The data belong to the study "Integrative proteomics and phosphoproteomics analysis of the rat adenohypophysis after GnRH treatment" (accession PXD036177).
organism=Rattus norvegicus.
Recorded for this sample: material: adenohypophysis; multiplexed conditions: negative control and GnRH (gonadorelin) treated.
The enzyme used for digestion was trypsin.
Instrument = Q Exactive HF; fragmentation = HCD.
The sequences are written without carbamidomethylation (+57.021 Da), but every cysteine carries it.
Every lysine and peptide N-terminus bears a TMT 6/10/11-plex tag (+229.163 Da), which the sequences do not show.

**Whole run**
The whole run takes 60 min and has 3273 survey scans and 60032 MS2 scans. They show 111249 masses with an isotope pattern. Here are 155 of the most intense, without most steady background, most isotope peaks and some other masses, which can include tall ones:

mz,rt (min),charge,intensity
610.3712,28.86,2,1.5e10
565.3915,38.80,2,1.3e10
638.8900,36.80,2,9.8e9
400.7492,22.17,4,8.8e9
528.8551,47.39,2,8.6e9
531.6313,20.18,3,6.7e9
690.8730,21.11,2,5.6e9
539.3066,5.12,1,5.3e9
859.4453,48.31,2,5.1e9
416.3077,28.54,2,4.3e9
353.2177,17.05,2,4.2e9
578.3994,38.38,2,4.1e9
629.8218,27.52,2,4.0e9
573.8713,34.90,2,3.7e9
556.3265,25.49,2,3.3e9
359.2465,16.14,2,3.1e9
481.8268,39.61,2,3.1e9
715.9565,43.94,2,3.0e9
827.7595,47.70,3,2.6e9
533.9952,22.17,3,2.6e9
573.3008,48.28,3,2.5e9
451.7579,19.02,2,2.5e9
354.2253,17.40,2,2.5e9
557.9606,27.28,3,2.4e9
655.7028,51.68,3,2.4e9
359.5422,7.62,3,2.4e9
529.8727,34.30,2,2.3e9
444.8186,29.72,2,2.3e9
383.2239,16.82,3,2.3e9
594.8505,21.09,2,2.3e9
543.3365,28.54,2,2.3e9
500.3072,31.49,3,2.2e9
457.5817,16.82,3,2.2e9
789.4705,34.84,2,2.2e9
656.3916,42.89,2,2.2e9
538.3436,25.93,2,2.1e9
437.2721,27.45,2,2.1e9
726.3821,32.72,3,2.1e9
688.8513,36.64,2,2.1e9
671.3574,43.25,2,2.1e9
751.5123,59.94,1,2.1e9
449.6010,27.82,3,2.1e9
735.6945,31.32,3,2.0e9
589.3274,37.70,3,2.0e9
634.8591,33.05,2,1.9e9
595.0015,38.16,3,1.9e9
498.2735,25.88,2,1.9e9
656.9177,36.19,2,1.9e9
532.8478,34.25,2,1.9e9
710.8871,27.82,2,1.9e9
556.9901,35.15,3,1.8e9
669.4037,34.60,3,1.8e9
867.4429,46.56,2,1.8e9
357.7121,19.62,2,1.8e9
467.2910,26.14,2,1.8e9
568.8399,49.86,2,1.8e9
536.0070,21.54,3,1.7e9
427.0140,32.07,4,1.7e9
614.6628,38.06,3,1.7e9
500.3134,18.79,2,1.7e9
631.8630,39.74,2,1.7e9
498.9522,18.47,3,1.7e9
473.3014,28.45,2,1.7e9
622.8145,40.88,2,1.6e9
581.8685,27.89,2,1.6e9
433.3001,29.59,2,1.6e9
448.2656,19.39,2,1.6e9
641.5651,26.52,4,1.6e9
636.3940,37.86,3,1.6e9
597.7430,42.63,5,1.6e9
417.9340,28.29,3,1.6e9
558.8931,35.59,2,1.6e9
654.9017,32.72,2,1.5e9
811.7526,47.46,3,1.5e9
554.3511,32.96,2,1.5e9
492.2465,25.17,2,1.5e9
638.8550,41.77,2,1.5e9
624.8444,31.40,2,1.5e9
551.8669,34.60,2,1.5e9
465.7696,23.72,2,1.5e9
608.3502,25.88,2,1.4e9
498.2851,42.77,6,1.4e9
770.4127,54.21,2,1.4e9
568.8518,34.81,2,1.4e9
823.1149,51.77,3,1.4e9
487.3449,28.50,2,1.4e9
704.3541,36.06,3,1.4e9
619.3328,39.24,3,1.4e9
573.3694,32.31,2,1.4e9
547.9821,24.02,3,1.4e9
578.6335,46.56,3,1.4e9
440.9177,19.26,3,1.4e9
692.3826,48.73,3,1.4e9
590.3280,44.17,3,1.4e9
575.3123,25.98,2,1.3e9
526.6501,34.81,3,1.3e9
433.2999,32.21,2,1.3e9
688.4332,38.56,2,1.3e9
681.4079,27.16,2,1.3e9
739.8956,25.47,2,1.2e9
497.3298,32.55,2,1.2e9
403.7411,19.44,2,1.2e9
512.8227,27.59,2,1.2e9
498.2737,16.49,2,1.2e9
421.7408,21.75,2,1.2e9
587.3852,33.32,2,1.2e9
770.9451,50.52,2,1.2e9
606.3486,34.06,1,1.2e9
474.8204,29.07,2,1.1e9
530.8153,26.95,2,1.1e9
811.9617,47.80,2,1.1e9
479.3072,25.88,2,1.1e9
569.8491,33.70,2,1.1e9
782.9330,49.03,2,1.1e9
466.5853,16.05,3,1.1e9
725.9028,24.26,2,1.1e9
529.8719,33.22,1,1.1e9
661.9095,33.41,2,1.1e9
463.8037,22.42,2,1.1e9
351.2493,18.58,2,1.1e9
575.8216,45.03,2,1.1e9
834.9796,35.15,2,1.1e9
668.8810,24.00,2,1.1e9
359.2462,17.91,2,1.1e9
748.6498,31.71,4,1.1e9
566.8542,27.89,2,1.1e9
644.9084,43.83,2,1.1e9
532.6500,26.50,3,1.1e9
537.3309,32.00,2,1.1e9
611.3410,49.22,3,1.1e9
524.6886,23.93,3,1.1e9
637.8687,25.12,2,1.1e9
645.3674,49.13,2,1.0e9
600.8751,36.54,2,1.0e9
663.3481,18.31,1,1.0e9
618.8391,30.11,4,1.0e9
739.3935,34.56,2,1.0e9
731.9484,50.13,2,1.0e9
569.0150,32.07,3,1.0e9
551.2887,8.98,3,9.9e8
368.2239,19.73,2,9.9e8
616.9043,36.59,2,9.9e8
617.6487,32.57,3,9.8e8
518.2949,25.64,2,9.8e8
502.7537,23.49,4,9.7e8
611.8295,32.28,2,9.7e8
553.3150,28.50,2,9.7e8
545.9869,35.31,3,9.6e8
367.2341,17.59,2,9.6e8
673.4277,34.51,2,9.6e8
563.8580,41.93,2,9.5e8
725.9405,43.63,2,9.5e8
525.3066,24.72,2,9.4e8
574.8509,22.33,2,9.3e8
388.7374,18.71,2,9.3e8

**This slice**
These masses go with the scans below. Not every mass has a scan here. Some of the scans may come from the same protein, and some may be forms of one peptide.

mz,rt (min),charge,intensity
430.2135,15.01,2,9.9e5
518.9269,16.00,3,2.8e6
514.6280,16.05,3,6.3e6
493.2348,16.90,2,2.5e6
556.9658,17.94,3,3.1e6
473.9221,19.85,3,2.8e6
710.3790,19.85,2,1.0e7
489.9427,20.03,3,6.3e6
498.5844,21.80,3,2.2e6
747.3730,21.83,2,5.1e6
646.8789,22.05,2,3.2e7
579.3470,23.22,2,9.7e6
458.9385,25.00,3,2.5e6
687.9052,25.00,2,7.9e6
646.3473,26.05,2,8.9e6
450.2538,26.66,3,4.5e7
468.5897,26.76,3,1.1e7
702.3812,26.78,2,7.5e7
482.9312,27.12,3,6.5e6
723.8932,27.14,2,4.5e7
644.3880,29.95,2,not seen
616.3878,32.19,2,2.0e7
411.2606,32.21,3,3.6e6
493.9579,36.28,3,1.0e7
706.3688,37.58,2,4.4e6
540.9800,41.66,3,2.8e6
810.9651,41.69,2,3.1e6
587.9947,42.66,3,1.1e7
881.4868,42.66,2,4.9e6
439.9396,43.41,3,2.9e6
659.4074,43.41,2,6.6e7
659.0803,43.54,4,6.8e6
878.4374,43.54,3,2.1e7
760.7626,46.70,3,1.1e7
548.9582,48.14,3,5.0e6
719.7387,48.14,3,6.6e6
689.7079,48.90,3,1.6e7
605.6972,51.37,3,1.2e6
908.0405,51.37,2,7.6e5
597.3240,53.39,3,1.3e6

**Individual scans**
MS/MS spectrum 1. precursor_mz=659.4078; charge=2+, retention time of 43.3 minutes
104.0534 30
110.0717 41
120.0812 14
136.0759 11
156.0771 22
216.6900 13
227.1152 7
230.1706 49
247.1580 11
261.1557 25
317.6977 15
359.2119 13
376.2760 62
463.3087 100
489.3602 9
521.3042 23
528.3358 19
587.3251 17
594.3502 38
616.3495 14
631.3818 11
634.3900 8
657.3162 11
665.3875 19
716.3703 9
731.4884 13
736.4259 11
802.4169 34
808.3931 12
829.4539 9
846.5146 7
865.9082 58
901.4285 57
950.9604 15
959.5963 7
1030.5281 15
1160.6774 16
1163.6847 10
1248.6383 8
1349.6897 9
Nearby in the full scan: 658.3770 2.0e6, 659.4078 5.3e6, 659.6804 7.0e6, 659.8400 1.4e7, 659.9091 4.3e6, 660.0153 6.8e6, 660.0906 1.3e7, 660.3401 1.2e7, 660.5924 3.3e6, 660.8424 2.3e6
Top hit: ELDEIIK
Conf.: probable, 85%
Alternatives: EIDELIK - unlikely, 5%; ELDELLK - unlikely, 5%
Marked peaks, taking the likeliest candidate: 376.28 y_1, 230.17 tag ion, 587.33 b_3, 731.49 y_4, 359.21 b_1, 829.45 b_5, 489.36 y_2, 716.37 b_4, 846.51 y_5, 959.60 y_6

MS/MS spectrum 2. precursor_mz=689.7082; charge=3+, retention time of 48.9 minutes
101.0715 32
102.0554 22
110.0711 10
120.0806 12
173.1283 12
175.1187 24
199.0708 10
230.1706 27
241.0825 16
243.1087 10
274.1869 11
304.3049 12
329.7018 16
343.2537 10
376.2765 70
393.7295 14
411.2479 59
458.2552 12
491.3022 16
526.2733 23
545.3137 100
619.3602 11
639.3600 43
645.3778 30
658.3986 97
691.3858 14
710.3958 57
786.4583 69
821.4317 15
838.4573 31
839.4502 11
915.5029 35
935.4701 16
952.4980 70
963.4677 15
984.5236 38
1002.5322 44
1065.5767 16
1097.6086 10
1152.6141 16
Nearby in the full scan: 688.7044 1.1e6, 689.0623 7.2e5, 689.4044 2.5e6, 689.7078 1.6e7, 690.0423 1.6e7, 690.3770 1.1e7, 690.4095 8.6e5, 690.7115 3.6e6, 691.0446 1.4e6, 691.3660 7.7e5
Top hit: LSDLQESINQALDHVR
Conf.: confident, 99%
Marked peaks: 545.31 b_3, 658.40 b_4, 952.50 y_8, 786.46 b_5, 411.25 y_3, 710.40 y_6, 1002.53 b_7, 639.36 y_5, 984.52 b_7-H2O, 915.50 b_6, 101.07 Q immonium, 838.46 y_7, 230.17 tag ion, 175.12 y_1, 526.27 y_4, 102.06 E immonium, 1065.58 y_9, 1152.61 y_10, 935.47 y_8-NH3, 821.43 y_7-NH3, 274.19 y_2, 343.25 b_1, 110.07 H immonium, 243.11 internal NQ, 1097.61 b_8-H2O

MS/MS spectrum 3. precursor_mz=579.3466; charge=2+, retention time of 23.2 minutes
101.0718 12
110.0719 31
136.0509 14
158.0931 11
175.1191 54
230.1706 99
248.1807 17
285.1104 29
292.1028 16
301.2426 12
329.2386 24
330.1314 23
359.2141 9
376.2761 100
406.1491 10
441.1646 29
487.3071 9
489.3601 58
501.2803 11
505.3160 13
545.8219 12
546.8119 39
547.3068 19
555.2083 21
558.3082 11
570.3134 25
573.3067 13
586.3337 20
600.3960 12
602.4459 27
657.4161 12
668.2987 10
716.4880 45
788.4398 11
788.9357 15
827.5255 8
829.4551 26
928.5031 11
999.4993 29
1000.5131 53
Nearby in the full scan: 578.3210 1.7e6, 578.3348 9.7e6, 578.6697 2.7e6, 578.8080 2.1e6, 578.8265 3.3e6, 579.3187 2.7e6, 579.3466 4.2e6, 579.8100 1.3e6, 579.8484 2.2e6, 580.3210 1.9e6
Top hit: VTGIGPSAAR
Conf.: confident, 99%
Marked peaks: 230.17 tag ion, 175.12 y_1, 829.46 y_9, 329.24 b_1, 301.24 a_1, 657.42 b_5, 600.40 b_4, 558.31 y_6, 158.09 y_1-NH3, 501.28 y_5, 487.31 b_3

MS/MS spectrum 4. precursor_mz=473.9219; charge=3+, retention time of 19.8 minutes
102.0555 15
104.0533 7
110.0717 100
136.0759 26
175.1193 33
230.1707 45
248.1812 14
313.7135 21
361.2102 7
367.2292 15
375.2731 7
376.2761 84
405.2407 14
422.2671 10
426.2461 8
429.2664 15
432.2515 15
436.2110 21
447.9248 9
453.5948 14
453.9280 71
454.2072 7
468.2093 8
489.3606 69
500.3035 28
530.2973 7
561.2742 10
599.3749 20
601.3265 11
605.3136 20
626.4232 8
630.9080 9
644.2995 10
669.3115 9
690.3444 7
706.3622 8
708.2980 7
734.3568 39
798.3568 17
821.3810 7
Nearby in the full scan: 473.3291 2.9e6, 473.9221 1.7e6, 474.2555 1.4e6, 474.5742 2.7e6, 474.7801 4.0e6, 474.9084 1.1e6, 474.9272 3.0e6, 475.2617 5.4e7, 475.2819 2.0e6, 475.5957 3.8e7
Top hit: QAAVLM[+15.9949]EQER
Conf.: probable, 90%
Marked peaks: 230.17 tag ion, 175.12 y_1, 500.30 b_3, 599.37 b_4, 102.06 E immonium, 429.27 b_2, 644.30 y_5-CH4SO, 708.30 y_5, 821.38 y_6, 104.05 M immonium

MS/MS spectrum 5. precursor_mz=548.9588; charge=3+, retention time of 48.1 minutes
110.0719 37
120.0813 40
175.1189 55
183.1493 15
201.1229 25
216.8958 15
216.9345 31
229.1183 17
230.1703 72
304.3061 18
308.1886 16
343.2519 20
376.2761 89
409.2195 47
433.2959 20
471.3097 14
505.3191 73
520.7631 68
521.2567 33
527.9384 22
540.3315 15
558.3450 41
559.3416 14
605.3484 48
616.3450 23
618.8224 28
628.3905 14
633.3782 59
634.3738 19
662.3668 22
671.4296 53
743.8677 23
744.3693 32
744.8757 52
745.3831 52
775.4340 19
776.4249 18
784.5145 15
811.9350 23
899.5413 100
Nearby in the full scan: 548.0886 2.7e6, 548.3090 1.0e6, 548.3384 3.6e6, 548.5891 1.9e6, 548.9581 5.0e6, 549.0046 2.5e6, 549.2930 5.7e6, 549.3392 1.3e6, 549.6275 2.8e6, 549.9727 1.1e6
Top hit: no peptide assigned
Seems to contain ions of: IQSLLDIQEK [z=3] - 376.28 y_1, 471.31 b_2, 505.32 y_2, 558.35 b_3, 633.38 y_3, 671.43 b_4, 784.51 b_5, 899.54 b_6

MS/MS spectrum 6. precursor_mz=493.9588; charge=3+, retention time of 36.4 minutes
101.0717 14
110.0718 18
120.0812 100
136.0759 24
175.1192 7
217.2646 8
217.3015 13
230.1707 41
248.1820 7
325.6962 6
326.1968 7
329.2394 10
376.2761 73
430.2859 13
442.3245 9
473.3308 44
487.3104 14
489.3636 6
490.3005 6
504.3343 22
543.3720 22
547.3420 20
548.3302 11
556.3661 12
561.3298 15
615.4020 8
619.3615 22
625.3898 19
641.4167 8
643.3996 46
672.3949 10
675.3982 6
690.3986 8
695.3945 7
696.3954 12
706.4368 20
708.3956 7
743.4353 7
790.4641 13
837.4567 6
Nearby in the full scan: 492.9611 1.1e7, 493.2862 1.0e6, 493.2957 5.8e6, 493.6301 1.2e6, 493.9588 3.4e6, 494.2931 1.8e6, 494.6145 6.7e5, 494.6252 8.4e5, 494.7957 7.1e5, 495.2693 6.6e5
Top hit: VLGGSFADQK
Conf.: confident, 99%
Marked peaks: 120.08 F immonium, 376.28 y_1, 643.40 b_5, 230.17 tag ion, 504.33 y_2, 619.36 y_3, 625.39 b_5-H2O, 487.31 y_2-NH3, 101.07 Q immonium, 790.46 b_6, 556.37 b_4, 672.39 y_4-H2O, 329.24 b_1, 442.32 b_2, 615.40 a_5, 690.40 y_4

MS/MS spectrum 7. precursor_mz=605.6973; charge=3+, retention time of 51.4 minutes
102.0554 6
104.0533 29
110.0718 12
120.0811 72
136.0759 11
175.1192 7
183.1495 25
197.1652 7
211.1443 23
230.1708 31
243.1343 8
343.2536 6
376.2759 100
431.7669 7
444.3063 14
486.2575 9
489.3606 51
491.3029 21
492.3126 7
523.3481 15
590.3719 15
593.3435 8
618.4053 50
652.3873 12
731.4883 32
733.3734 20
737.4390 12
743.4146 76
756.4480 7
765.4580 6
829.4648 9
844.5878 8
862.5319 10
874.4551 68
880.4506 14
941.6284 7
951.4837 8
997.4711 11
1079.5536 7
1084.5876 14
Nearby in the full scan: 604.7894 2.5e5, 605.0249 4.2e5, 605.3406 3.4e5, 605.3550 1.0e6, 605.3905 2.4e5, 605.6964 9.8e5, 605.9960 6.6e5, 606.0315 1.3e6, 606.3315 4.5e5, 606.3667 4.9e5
Top hit: LTPSDMPLLELK
Conf.: confident, 99%
Marked peaks: 376.28 y_1, 743.41 b_5, 874.46 b_6, 489.36 y_2, 618.41 y_3, 731.49 y_4, 230.17 tag ion, 104.05 M immonium, 183.15 internal PL-CO, 211.14 internal PL, 523.35 b_3-H2O, 1084.59 b_8, 444.31 b_2, 243.13 internal LE, 941.63 y_6, 102.06 E immonium, 343.25 b_1
Probably co-isolated: TVMGDFAQFVDK [z=3] - 491.30 y_2, 590.37 y_3, 733.37 b_5, 737.44 y_4, 880.45 b_6, 951.48 b_7

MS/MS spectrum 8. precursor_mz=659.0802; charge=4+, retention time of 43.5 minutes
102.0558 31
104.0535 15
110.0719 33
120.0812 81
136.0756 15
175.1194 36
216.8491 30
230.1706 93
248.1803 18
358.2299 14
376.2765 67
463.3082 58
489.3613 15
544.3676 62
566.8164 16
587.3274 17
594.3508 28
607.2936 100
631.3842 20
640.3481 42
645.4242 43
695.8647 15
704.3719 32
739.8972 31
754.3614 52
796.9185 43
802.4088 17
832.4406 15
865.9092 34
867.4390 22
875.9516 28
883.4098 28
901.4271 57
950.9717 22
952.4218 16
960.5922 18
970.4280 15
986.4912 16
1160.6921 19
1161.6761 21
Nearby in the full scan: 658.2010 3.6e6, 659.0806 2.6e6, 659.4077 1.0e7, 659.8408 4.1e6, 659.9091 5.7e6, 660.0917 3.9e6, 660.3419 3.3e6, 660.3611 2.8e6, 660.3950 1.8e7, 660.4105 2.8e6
Top hit: DFDFESANAQFNKEEIDR
Conf.: confident, 99%
Marked peaks: 607.29 b_3, 230.17 tag ion, 120.08 F immonium, 754.36 b_4, 796.92 y_11++, 640.35 y_8++, 175.12 y_1, 704.37 y_9++, 739.90 y_10++, 102.06 E immonium, 883.41 b_5, 875.95 y_13++, 867.44 y_13-NH3++, 566.82 y_7++, 952.42 b_6-H2O, 832.44 y_12++, 970.43 b_6, 695.86 y_9-NH3++

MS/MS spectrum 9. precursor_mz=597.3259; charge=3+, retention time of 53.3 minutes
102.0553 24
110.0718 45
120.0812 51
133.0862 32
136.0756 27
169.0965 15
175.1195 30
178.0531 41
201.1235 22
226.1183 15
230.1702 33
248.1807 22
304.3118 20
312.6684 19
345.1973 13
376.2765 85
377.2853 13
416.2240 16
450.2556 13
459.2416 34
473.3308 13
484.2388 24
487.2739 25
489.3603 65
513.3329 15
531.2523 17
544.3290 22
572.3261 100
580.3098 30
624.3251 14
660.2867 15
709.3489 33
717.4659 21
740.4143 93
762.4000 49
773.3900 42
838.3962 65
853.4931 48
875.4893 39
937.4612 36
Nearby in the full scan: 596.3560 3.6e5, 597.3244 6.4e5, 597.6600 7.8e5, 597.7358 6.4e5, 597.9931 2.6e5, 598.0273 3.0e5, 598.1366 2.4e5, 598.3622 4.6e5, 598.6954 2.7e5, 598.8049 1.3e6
Top hit: DNIPALVEEYLER
Conf.: confident, 99%
Marked peaks: 572.33 b_3, 740.41 b_5, 838.40 y_6, 853.49 b_6, 937.46 y_7, 459.24 b_2, 230.17 tag ion, 709.35 y_5, 580.31 y_4, 175.12 y_1, 136.08 Y immonium, 102.06 E immonium, 544.33 a_3, 345.20 b_1

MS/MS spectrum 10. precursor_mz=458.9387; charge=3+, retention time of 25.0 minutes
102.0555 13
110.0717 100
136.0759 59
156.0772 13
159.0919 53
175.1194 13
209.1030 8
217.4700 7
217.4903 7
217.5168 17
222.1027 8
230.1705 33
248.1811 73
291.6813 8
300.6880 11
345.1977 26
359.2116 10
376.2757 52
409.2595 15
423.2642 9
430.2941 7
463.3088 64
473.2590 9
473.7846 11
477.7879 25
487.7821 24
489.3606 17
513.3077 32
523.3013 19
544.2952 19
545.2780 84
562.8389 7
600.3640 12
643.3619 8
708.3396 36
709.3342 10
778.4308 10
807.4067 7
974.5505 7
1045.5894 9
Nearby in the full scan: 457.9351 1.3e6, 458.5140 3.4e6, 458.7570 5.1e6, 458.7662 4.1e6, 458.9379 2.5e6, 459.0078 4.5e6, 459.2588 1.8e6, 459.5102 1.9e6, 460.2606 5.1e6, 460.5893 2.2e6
Top hit: NEAVENIK
Conf.: probable, 90%
Marked peaks: 376.28 y_1, 230.17 tag ion, 544.30 b_3, 489.36 y_2, 102.06 E immonium, 473.26 b_2, 643.36 b_4

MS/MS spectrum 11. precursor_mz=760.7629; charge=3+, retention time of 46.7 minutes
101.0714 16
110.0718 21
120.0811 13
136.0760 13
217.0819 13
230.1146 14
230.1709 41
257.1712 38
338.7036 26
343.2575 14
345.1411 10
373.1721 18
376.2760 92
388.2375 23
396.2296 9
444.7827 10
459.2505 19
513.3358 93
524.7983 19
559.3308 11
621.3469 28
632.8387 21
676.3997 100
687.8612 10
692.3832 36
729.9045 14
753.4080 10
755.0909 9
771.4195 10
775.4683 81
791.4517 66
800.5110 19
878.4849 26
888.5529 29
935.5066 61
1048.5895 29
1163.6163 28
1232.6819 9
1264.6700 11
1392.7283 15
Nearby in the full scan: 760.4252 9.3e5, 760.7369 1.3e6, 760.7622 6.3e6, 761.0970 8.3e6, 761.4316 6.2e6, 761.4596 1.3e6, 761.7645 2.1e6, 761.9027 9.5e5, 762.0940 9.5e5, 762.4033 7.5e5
Top hit: IYDAVSGIDTQIVYHK
Conf.: confident, 99%
Marked peaks: 676.40 y_3, 513.34 y_2, 376.28 y_1, 775.47 y_4, 791.45 b_5, 935.51 b_7, 230.17 tag ion, 257.17 y_2++, 692.38 b_4, 1048.59 b_8, 888.55 y_5, 1163.62 b_9, 621.35 b_3, 878.48 b_6, 338.70 y_3++, 388.24 y_4++, 110.07 H immonium, 373.17 internal DAVS, 101.07 Q immonium, 1392.73 b_11, 230.11 internal TQ, 343.26 b_1, 136.08 Y immonium, 217.08 internal DT, 559.33 y_7++, 1264.67 b_10, 444.78 y_5++, 345.14 internal DTQ, 755.09 precursor-NH3+++, 1232.68 y_8

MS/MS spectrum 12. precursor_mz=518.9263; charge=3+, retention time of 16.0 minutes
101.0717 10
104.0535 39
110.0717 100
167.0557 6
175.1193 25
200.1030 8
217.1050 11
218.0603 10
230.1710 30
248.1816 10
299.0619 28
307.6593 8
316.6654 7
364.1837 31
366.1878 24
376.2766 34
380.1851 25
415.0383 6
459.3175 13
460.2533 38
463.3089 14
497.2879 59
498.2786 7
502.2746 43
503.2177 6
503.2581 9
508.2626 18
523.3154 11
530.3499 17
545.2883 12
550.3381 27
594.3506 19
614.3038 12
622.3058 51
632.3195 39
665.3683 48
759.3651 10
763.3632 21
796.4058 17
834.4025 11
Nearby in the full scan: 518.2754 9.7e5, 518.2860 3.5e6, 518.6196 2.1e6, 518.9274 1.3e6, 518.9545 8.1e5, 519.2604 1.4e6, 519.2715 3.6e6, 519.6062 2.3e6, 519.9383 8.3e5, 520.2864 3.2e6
Top hit: YDNHMDSSK
Conf.: confident, 99%
Marked peaks: 110.07 H immonium, 622.31 b_3, 665.37 y_4, 104.05 M immonium, 376.28 y_1, 230.17 tag ion, 550.34 y_3, 380.19 b_4++, 508.26 b_2, 796.41 y_5, 463.31 y_2, 759.37 b_4, 503.22 b_6++

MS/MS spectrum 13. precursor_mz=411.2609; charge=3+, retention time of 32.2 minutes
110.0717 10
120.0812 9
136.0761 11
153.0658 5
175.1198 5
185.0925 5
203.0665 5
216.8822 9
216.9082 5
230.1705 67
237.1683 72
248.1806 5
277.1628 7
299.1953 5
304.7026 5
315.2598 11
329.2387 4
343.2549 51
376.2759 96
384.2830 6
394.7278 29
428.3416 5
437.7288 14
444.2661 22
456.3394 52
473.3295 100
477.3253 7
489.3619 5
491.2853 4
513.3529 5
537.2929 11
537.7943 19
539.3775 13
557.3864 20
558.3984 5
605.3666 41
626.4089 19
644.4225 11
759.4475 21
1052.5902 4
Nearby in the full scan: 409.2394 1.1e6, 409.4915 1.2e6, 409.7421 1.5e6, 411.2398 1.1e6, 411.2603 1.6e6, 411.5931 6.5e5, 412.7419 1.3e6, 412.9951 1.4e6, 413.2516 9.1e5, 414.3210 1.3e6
Top hit: LLTSDPK
Conf.: confident, 99%
Marked peaks: 473.33 y_2, 376.28 y_1, 237.17 y_2++, 230.17 tag ion, 456.34 b_2, 343.25 b_1, 759.45 b_5, 557.39 b_3, 626.41 b_4-H2O, 539.38 b_3-H2O, 315.26 a_1, 644.42 b_4, 203.07 internal SD, 428.34 a_2

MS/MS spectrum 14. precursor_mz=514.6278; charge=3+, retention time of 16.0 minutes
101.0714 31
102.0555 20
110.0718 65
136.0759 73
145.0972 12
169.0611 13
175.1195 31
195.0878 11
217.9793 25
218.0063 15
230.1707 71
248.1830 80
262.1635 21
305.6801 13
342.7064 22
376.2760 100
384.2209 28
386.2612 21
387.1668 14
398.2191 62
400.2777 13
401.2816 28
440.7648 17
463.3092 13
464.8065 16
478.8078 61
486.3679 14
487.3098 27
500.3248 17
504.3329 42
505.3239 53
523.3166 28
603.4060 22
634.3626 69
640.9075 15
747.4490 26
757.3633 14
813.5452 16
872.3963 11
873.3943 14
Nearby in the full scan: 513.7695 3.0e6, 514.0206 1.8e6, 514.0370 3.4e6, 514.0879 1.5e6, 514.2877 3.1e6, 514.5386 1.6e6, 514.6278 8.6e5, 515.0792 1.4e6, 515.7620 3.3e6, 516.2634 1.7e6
Top hit: GVHSGQIEEK
Conf.: confident, 99%
Marked peaks: 376.28 y_1, 230.17 tag ion, 634.36 y_3, 110.07 H immonium, 398.22 b_6++, 505.32 y_2, 101.07 Q immonium, 523.32 b_3, 487.31 y_2-H2O, 747.45 y_4, 262.16 b_3++, 386.26 b_2, 102.06 E immonium, 305.68 b_4++

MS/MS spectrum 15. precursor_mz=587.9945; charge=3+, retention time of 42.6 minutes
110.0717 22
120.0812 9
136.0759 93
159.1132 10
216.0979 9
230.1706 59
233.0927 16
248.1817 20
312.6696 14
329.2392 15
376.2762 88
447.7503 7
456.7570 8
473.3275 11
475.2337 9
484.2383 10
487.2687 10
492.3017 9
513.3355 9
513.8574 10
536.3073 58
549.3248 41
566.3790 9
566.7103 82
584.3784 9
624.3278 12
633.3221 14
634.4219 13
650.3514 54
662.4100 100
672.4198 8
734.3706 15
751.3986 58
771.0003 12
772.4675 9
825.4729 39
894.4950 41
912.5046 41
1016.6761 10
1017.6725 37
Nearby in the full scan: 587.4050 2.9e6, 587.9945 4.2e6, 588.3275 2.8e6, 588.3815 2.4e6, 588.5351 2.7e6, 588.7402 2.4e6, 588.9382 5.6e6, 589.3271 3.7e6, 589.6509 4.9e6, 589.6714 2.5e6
Top hit: VYGLYSVTNCK
Conf.: confident, 99%
Marked peaks: 662.41 b_4, 136.08 Y immonium, 376.28 y_1, 230.17 tag ion, 536.31 y_2, 751.40 y_4, 650.35 y_3, 894.50 b_6-H2O, 912.50 b_6, 549.32 b_3, 825.47 b_5, 329.24 b_1, 734.37 y_4-NH3, 633.32 y_3-NH3, 216.10 internal TN, 492.30 b_2

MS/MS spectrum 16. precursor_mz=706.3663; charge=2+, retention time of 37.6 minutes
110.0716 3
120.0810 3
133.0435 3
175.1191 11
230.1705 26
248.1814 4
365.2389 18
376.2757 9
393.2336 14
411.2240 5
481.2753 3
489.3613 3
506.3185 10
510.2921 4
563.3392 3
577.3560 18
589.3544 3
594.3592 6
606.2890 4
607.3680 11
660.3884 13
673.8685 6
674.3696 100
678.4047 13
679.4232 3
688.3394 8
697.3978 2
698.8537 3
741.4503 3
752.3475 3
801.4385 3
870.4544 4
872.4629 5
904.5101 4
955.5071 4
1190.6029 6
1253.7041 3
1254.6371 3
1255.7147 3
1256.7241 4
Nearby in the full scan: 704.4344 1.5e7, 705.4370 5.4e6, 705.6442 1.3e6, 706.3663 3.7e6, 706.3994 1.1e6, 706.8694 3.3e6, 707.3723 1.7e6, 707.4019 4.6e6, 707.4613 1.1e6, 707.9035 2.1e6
Top hit: YM[+15.9949]PDICVIR
Conf.: confident, 98%
Marked peaks: 674.37 precursor-CH4SO++, 230.17 tag ion, 365.24 a_1, 393.23 b_1, 660.39 y_5, 175.12 y_1, 872.46 y_7, 955.51 y_8-CH4SO, 752.35 b_4, 133.04 C(cam) immonium, 801.44 b_5-CH4SO

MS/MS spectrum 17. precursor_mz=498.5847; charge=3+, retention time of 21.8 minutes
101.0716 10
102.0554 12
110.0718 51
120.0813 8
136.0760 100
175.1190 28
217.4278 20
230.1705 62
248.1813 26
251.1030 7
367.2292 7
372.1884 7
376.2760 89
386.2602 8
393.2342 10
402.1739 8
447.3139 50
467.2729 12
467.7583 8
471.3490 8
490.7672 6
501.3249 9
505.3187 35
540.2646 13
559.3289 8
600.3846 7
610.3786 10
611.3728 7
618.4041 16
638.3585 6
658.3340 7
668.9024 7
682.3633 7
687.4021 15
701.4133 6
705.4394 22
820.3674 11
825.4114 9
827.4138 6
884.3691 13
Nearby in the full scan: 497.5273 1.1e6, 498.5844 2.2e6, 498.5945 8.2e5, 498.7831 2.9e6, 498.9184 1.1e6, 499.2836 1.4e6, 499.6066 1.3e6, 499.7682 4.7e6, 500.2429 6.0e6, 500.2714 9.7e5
Top hit: YM[+15.9949]DNDYAK
Conf.: confident, 99%
Marked peaks: 136.08 Y immonium, 376.28 y_1, 230.17 tag ion, 447.31 y_2, 540.26 b_2, 884.37 b_5, 820.37 b_5-CH4SO, 393.23 b_1, 610.38 y_3

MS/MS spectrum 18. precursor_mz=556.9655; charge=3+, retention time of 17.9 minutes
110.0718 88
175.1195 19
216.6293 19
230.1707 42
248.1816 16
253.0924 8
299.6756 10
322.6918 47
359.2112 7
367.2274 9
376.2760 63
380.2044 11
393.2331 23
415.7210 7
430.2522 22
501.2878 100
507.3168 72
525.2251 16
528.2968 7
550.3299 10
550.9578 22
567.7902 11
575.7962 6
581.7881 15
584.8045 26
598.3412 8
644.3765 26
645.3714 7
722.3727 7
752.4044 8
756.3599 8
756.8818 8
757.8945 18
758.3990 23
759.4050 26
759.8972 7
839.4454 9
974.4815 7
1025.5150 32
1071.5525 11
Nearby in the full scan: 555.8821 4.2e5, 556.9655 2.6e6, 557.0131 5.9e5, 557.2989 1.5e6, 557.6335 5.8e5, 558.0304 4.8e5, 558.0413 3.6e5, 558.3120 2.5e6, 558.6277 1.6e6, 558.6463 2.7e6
Top hit: EAAPPGSADHMK
Conf.: confident, 99%
Marked peaks: 501.29 b_3, 110.07 H immonium, 507.32 y_2, 376.28 y_1, 322.69 y_3++, 230.17 tag ion, 1025.52 b_9, 584.80 y_9++, 759.41 y_4, 644.38 y_3, 430.25 b_2, 550.96 precursor-H2O+++, 581.79 b_10++, 380.20 y_4++, 1071.55 y_8, 839.45 b_7, 598.34 b_4, 752.40 b_6, 253.09 internal DH, 359.21 b_1, 415.72 y_5++, 974.48 y_7, 575.80 y_9-H2O++

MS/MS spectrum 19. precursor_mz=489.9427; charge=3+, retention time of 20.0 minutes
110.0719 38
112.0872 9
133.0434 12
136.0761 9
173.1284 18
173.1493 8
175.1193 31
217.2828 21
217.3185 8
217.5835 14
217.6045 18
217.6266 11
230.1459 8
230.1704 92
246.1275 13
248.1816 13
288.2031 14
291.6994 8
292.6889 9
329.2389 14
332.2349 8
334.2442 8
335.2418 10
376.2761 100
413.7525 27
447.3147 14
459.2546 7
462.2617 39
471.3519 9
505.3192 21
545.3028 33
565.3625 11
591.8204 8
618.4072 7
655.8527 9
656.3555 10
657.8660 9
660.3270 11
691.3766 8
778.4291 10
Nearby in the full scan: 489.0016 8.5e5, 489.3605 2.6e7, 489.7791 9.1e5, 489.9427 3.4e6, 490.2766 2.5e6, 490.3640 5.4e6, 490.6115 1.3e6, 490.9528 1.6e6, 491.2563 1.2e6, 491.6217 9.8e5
Top hit: VPRPEN[+0.9840]EQLR
Conf.: confident, 99%
Marked peaks: 230.17 tag ion, 462.26 b_6++, 545.30 y_4, 175.12 y_1, 288.20 y_2, 329.24 b_1, 565.36 b_3-NH3, 660.33 y_5, 112.09 R-NH3 immonium, 291.70 b_3++

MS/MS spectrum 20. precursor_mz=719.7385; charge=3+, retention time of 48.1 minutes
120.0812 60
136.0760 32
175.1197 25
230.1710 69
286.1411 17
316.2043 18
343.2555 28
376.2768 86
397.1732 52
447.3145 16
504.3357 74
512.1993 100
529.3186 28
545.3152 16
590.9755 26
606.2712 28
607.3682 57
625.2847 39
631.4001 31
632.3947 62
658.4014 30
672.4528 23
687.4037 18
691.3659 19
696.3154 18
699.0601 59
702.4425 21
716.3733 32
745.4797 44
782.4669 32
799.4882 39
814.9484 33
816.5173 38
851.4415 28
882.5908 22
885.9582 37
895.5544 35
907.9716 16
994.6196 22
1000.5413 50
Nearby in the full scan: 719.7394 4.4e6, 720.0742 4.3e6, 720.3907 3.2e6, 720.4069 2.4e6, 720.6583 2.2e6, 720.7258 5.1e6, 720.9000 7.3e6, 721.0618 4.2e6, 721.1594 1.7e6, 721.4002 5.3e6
Top hit: no confident match

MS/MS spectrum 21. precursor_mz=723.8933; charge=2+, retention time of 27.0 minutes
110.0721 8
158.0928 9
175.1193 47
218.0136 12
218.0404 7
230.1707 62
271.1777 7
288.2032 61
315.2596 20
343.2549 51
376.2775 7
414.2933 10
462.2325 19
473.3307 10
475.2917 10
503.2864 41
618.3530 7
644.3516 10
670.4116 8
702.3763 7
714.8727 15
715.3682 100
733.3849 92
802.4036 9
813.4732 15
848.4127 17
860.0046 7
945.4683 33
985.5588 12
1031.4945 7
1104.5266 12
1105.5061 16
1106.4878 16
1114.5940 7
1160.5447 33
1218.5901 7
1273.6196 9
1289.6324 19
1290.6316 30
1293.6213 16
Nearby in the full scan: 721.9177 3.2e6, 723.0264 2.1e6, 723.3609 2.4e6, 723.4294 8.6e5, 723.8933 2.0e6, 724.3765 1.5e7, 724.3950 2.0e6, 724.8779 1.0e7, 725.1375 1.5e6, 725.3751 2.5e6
Top hit: LAQQISDEASR
Conf.: confident, 99%
Marked peaks: 230.17 tag ion, 343.25 b_1, 175.12 y_1, 315.26 a_1, 462.23 y_4, 985.56 b_7, 1104.53 y_10, 414.29 b_2, 158.09 y_1-NH3, 670.41 b_4, 1114.59 b_8

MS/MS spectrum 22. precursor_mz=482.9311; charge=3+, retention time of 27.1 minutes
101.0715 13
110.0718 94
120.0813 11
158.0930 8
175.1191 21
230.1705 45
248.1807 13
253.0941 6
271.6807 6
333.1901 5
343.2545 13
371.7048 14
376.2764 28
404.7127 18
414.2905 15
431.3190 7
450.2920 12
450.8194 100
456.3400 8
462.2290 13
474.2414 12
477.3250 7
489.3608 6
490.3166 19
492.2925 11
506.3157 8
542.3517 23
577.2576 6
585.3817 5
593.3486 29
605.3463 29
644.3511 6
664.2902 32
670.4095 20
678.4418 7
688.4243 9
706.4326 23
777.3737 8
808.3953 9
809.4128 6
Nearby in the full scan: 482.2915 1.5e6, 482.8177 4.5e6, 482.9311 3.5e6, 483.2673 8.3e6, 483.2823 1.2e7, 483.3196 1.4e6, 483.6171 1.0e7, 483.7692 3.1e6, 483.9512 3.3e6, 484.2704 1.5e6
Same neutral mass as scan 21, in a different charge state and at about the same time. Shared peaks include that scan's b_1, b_2, b_4, y_1 and y_4.
Top hit: LAQQISDEASR
Conf.: confident, 99%
Marked peaks: 230.17 tag ion, 664.29 y_6, 542.35 b_3, 175.12 y_1, 670.41 b_4, 414.29 b_2, 343.25 b_1, 101.07 Q immonium, 462.23 y_4, 777.37 y_7, 158.09 y_1-NH3, 577.26 y_5, 333.19 y_3

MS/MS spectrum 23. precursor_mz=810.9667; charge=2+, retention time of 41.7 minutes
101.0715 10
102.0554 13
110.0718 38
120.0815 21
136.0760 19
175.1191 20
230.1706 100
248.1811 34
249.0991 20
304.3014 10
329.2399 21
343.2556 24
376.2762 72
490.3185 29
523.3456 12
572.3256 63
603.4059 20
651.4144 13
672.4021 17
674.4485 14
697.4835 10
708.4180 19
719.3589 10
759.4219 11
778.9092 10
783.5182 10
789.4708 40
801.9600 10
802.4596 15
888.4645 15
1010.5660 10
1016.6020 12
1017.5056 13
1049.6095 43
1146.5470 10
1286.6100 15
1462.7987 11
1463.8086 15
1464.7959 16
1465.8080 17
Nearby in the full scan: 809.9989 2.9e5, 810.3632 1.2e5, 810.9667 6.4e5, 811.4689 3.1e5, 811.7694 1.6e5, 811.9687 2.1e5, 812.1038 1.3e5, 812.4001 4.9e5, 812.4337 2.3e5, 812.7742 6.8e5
Top hit: VQDPAMVQFK
Conf.: confident, 99%
Marked peaks: 230.17 tag ion, 376.28 y_1, 572.33 b_3, 1049.61 y_7, 329.24 b_1, 120.08 F immonium, 802.46 precursor-NH3++, 523.35 y_2, 801.96 precursor-H2O++, 101.07 Q immonium

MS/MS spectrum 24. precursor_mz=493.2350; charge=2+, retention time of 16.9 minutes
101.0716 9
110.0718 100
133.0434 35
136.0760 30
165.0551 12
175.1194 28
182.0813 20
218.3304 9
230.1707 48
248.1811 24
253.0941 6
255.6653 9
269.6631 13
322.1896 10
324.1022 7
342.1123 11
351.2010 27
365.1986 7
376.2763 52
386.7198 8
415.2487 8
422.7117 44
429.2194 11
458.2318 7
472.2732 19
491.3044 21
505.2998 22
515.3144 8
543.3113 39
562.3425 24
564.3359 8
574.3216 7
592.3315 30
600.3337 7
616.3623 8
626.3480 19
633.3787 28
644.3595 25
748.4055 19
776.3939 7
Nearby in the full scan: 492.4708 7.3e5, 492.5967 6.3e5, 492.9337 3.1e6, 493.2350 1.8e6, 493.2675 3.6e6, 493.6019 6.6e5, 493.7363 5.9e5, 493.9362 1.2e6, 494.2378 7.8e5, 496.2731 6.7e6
Top hit: NAGATCY
Conf.: confident, 98%
Marked peaks: 230.17 tag ion, 543.31 b_4, 133.04 C(cam) immonium, 136.08 Y immonium, 644.36 b_5, 182.08 y_1, 472.27 b_3, 626.35 b_5-H2O, 342.11 y_2, 515.31 a_4, 415.25 b_2, 616.36 a_5, 324.10 y_2-H2O

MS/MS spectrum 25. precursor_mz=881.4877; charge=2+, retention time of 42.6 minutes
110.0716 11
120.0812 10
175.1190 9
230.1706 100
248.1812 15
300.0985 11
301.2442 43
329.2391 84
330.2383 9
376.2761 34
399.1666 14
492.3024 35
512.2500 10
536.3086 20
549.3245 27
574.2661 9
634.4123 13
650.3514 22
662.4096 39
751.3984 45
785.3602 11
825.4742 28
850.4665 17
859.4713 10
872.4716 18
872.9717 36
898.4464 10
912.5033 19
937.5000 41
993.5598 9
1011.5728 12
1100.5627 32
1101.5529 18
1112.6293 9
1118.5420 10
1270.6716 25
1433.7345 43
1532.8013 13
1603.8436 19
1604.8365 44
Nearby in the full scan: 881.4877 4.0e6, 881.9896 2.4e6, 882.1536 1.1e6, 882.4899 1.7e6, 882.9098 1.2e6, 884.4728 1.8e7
The same neutral mass as scan 15, in a different charge state and at about the same time. Shared peaks include that scan's b_3, b_4, b_5, b_6, y_1, y_2, y_3 and y_4.
Top hit: VYGLYSVTNCK
Conf.: confident, 99%
Marked peaks: 230.17 tag ion, 329.24 b_1, 751.40 y_4, 1433.73 y_10, 301.24 a_1, 937.50 y_6, 662.41 b_4, 872.97 precursor-NH3++, 492.30 b_2, 376.28 y_1, 1100.56 y_7, 825.47 b_5, 549.32 b_3, 1270.67 y_9, 650.35 y_3, 536.31 y_2, 912.50 b_6, 850.47 y_5, 634.41 a_4, 1011.57 b_7, 993.56 b_7-H2O, 1112.63 b_8

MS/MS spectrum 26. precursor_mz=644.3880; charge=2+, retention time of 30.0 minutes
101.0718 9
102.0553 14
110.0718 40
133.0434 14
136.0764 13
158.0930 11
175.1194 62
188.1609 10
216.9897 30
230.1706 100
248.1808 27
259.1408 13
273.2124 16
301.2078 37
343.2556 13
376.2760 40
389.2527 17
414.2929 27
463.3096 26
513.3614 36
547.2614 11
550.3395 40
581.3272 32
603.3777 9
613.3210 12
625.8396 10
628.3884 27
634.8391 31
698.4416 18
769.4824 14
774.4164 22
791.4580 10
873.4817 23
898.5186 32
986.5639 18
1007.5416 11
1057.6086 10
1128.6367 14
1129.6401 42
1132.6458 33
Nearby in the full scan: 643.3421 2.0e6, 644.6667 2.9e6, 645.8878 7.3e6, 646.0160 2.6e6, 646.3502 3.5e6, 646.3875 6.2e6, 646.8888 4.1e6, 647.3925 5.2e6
Top hit: ALVGQAELTR selected as M+1
Conf.: confident, 99%
Marked peaks: 230.17 tag ion, 175.12 y_1, 301.21 b_1, 513.36 b_3, 898.52 b_7, 414.29 b_2, 873.48 y_8, 774.42 y_7, 986.56 y_9, 698.44 b_5, 389.25 y_3, 273.21 a_1, 102.06 E immonium, 769.48 b_6, 259.14 y_2-NH3, 158.09 y_1-NH3, 101.07 Q immonium

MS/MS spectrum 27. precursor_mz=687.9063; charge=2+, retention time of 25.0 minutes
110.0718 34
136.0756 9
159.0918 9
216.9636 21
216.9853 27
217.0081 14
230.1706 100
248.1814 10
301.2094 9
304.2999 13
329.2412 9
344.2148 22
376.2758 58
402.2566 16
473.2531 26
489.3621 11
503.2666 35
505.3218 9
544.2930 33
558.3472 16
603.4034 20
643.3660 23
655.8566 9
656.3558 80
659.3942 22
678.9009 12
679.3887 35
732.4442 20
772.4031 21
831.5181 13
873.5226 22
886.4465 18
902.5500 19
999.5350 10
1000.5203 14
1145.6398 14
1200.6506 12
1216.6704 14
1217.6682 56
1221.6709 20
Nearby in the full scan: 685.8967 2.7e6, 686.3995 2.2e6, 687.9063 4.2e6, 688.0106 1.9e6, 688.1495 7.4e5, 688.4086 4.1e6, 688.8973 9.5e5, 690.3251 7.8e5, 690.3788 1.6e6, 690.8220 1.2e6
The same neutral mass as scan 10, in a different charge state and at about the same time. The peaks in common include scan 10's b_2, b_3, b_4, y_1 and y_2.
Top hit: NEAVENIK
Conf.: confident, 99%
Marked peaks: 230.17 tag ion, 376.28 y_1, 679.39 precursor-NH3++, 544.29 b_3, 473.25 b_2, 643.37 b_4, 344.21 b_1, 772.40 b_5, 603.40 y_3, 732.44 y_4, 902.55 y_6, 886.45 b_6, 831.52 y_5, 678.90 precursor-H2O++, 489.36 y_2, 999.54 b_7

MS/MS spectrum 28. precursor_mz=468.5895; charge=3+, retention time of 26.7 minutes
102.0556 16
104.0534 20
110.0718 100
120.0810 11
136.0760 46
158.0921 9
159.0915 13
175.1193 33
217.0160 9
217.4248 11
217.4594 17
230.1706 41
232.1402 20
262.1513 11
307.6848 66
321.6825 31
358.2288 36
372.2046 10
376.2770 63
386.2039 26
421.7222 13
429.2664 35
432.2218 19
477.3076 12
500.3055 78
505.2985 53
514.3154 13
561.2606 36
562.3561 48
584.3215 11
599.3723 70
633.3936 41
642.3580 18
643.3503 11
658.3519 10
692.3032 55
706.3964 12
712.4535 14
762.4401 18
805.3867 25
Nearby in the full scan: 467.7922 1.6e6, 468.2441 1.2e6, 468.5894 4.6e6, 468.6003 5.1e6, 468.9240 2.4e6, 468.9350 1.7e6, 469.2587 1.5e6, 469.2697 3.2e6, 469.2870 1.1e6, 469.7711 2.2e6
Against scan 4, this peptide measures about 16.00 Da lighter. The peaks in common include scan 4's b_2, b_3, b_4 and y_1. Moved by the same mass: scan 4's y_5 to 692.30, y_6 to 805.39.
Top hit: QAAVLMEQER
Conf.: confident, 99%
Marked peaks: 500.31 b_3, 599.37 b_4, 692.30 y_5, 230.17 tag ion, 358.23 b_1, 561.26 y_4, 429.27 b_2, 175.12 y_1, 805.39 y_6, 104.05 M immonium, 432.22 y_3, 102.06 E immonium, 712.45 b_5, 158.09 y_1-NH3

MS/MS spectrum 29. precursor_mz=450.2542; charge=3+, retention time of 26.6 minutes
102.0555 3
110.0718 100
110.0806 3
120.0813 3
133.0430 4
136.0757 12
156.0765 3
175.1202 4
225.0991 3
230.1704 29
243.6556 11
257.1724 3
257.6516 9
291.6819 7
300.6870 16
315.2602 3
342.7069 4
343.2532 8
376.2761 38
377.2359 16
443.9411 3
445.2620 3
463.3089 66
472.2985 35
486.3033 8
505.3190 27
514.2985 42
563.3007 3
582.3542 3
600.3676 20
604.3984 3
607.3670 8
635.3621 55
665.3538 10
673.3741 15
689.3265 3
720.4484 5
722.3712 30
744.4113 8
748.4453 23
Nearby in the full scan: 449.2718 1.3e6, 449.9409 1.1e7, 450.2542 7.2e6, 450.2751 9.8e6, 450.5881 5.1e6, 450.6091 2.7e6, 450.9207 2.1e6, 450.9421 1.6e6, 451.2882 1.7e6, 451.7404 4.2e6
Top hit: FHIGCEK
Conf.: confident, 99%
Marked peaks: 110.07 H immonium, 514.30 b_2, 376.28 y_1, 722.37 y_4, 230.17 tag ion, 505.32 y_2, 377.24 b_1, 665.35 y_3, 257.65 b_2++, 486.30 a_2, 133.04 C(cam) immonium, 342.71 b_4++, 102.06 E immonium, 120.08 F immonium

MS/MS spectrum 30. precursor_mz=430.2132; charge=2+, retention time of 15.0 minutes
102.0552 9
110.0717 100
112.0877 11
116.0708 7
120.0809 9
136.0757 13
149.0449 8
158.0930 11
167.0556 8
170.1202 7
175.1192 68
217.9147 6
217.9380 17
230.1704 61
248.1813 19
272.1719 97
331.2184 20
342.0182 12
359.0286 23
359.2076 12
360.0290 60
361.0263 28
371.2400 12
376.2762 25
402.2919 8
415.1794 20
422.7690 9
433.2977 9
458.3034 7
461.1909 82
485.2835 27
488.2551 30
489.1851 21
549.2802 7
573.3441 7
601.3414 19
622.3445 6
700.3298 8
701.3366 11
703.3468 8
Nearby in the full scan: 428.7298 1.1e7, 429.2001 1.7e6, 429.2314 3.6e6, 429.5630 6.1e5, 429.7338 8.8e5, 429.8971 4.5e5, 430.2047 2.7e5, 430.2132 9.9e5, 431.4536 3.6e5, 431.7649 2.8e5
Top hit: no reliable match

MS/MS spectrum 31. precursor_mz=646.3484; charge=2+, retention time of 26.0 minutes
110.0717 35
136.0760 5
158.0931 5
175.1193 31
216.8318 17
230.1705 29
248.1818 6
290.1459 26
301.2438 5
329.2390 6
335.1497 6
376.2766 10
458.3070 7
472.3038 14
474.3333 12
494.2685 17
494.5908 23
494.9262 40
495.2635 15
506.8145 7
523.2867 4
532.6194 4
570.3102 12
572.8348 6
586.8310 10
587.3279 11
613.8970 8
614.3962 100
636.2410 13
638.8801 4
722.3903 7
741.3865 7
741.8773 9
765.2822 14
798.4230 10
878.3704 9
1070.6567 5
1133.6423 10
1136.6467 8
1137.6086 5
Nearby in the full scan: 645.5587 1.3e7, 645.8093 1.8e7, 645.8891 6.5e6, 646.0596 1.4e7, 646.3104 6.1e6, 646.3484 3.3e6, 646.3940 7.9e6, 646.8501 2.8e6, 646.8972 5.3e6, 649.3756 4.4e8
Top hit: GPADIN[+0.9840]GYVR
Conf.: possible, 50%
Marked peaks: 175.12 y_1, 230.17 tag ion, 494.27 y_4, 570.31 b_4, 798.42 b_6, 722.39 y_6, 158.09 y_1-NH3, 136.08 Y immonium

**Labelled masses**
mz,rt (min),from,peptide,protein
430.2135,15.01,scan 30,no label,-
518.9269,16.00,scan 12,YDNHMDSSK,Cgn
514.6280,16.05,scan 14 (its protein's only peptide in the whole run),GVHSGQIEEK,Scn7a (rests on one peptide)
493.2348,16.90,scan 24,NAGATCY,Usp9x
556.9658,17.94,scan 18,EAAPPGSADHMK,Cgn
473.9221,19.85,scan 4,QAAVLM[+15.9949]EQER,Sf3b2
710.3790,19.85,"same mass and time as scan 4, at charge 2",QAAVLM[+15.9949]EQER,Sf3b2
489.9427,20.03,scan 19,VPRPEN[+0.9840]EQLR,Lsm14a
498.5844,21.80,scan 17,YM[+15.9949]DNDYAK,Napg
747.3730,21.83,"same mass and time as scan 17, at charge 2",YM[+15.9949]DNDYAK,Napg
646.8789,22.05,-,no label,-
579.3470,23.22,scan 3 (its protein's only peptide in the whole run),VTGIGPSAAR,Polb (rests on one peptide)
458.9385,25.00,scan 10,NEAVENIK,Plcl1
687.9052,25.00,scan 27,NEAVENIK,Plcl1
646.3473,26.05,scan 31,GPADIN[+0.9840]GYVR (only a guess),"Plcl1, if the peptide is right"
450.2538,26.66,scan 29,FHIGCEK,Usp9x
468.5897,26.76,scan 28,QAAVLMEQER,Sf3b2
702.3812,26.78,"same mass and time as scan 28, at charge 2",QAAVLMEQER,Sf3b2
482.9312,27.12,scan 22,LAQQISDEASR,Usp9x
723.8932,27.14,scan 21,LAQQISDEASR,Usp9x
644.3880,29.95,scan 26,ALVGQAELTR selected as M+1,Cgn
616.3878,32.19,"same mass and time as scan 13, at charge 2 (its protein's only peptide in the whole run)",LLTSDPK,Suclg2 (rests on one peptide)
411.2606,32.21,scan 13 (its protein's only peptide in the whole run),LLTSDPK,Suclg2 (rests on one peptide)
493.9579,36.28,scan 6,VLGGSFADQK,Usp9x
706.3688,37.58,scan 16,YM[+15.9949]PDICVIR,Usp9x
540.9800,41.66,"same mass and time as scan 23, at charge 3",VQDPAMVQFK,Cgn
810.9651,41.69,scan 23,VQDPAMVQFK,Cgn
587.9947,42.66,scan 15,VYGLYSVTNCK,Ptpn6
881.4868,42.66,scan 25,VYGLYSVTNCK,Ptpn6
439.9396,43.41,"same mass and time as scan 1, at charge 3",ELDEIIK,Lama4
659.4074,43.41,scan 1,ELDEIIK,Lama4
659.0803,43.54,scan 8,DFDFESANAQFNKEEIDR,Lsm14a
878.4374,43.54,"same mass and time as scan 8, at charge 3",DFDFESANAQFNKEEIDR,Lsm14a
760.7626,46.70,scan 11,IYDAVSGIDTQIVYHK,Lama4
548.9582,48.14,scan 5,no label,-
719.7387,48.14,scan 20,no label,-
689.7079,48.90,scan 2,LSDLQESINQALDHVR,Lama4
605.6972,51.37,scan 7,LTPSDMPLLELK,Ascc2
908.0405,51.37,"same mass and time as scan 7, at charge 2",LTPSDMPLLELK,Ascc2
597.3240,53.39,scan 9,DNIPALVEEYLER,Ascc2

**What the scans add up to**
- Scans 1, 2 and 11: 3 peptides of Laminin subunit alpha-4 (Lama4, F1LTF8). These scans cover residues 478-493, 543-549 and 644-659 of its 1817 residues.
- Scans 6, 16, 21, 22, 24 and 29: 5 peptides of ubiquitinyl hydrolase 1 (Usp9x, A0A0G2K2C7). These scans cover residues 1226-1245, 1452-1458, 1566-1572 and 1718-1727 of its 2559 residues.
- Scans 7 and 9: 2 peptides of Activating signal cointegrator 1 complex subunit 2 (Ascc2, A0A8I6ANY1). These scans cover residues 46-58 and 232-243 of its 749 residues.
- Scans 8 and 19: 2 peptides of LSM14A mRNA processing body assembly factor (Lsm14a, A0A0G2JUK2). These scans cover residues 244-253 and 295-312 of its 477 residues.
- Scans 12, 18, 23 and 26: 4 peptides of Cingulin (Cgn, A0ABK0LBY8). These scans cover residues 237-245, 278-287, 298-309 and 351-360 of its 1213 residues.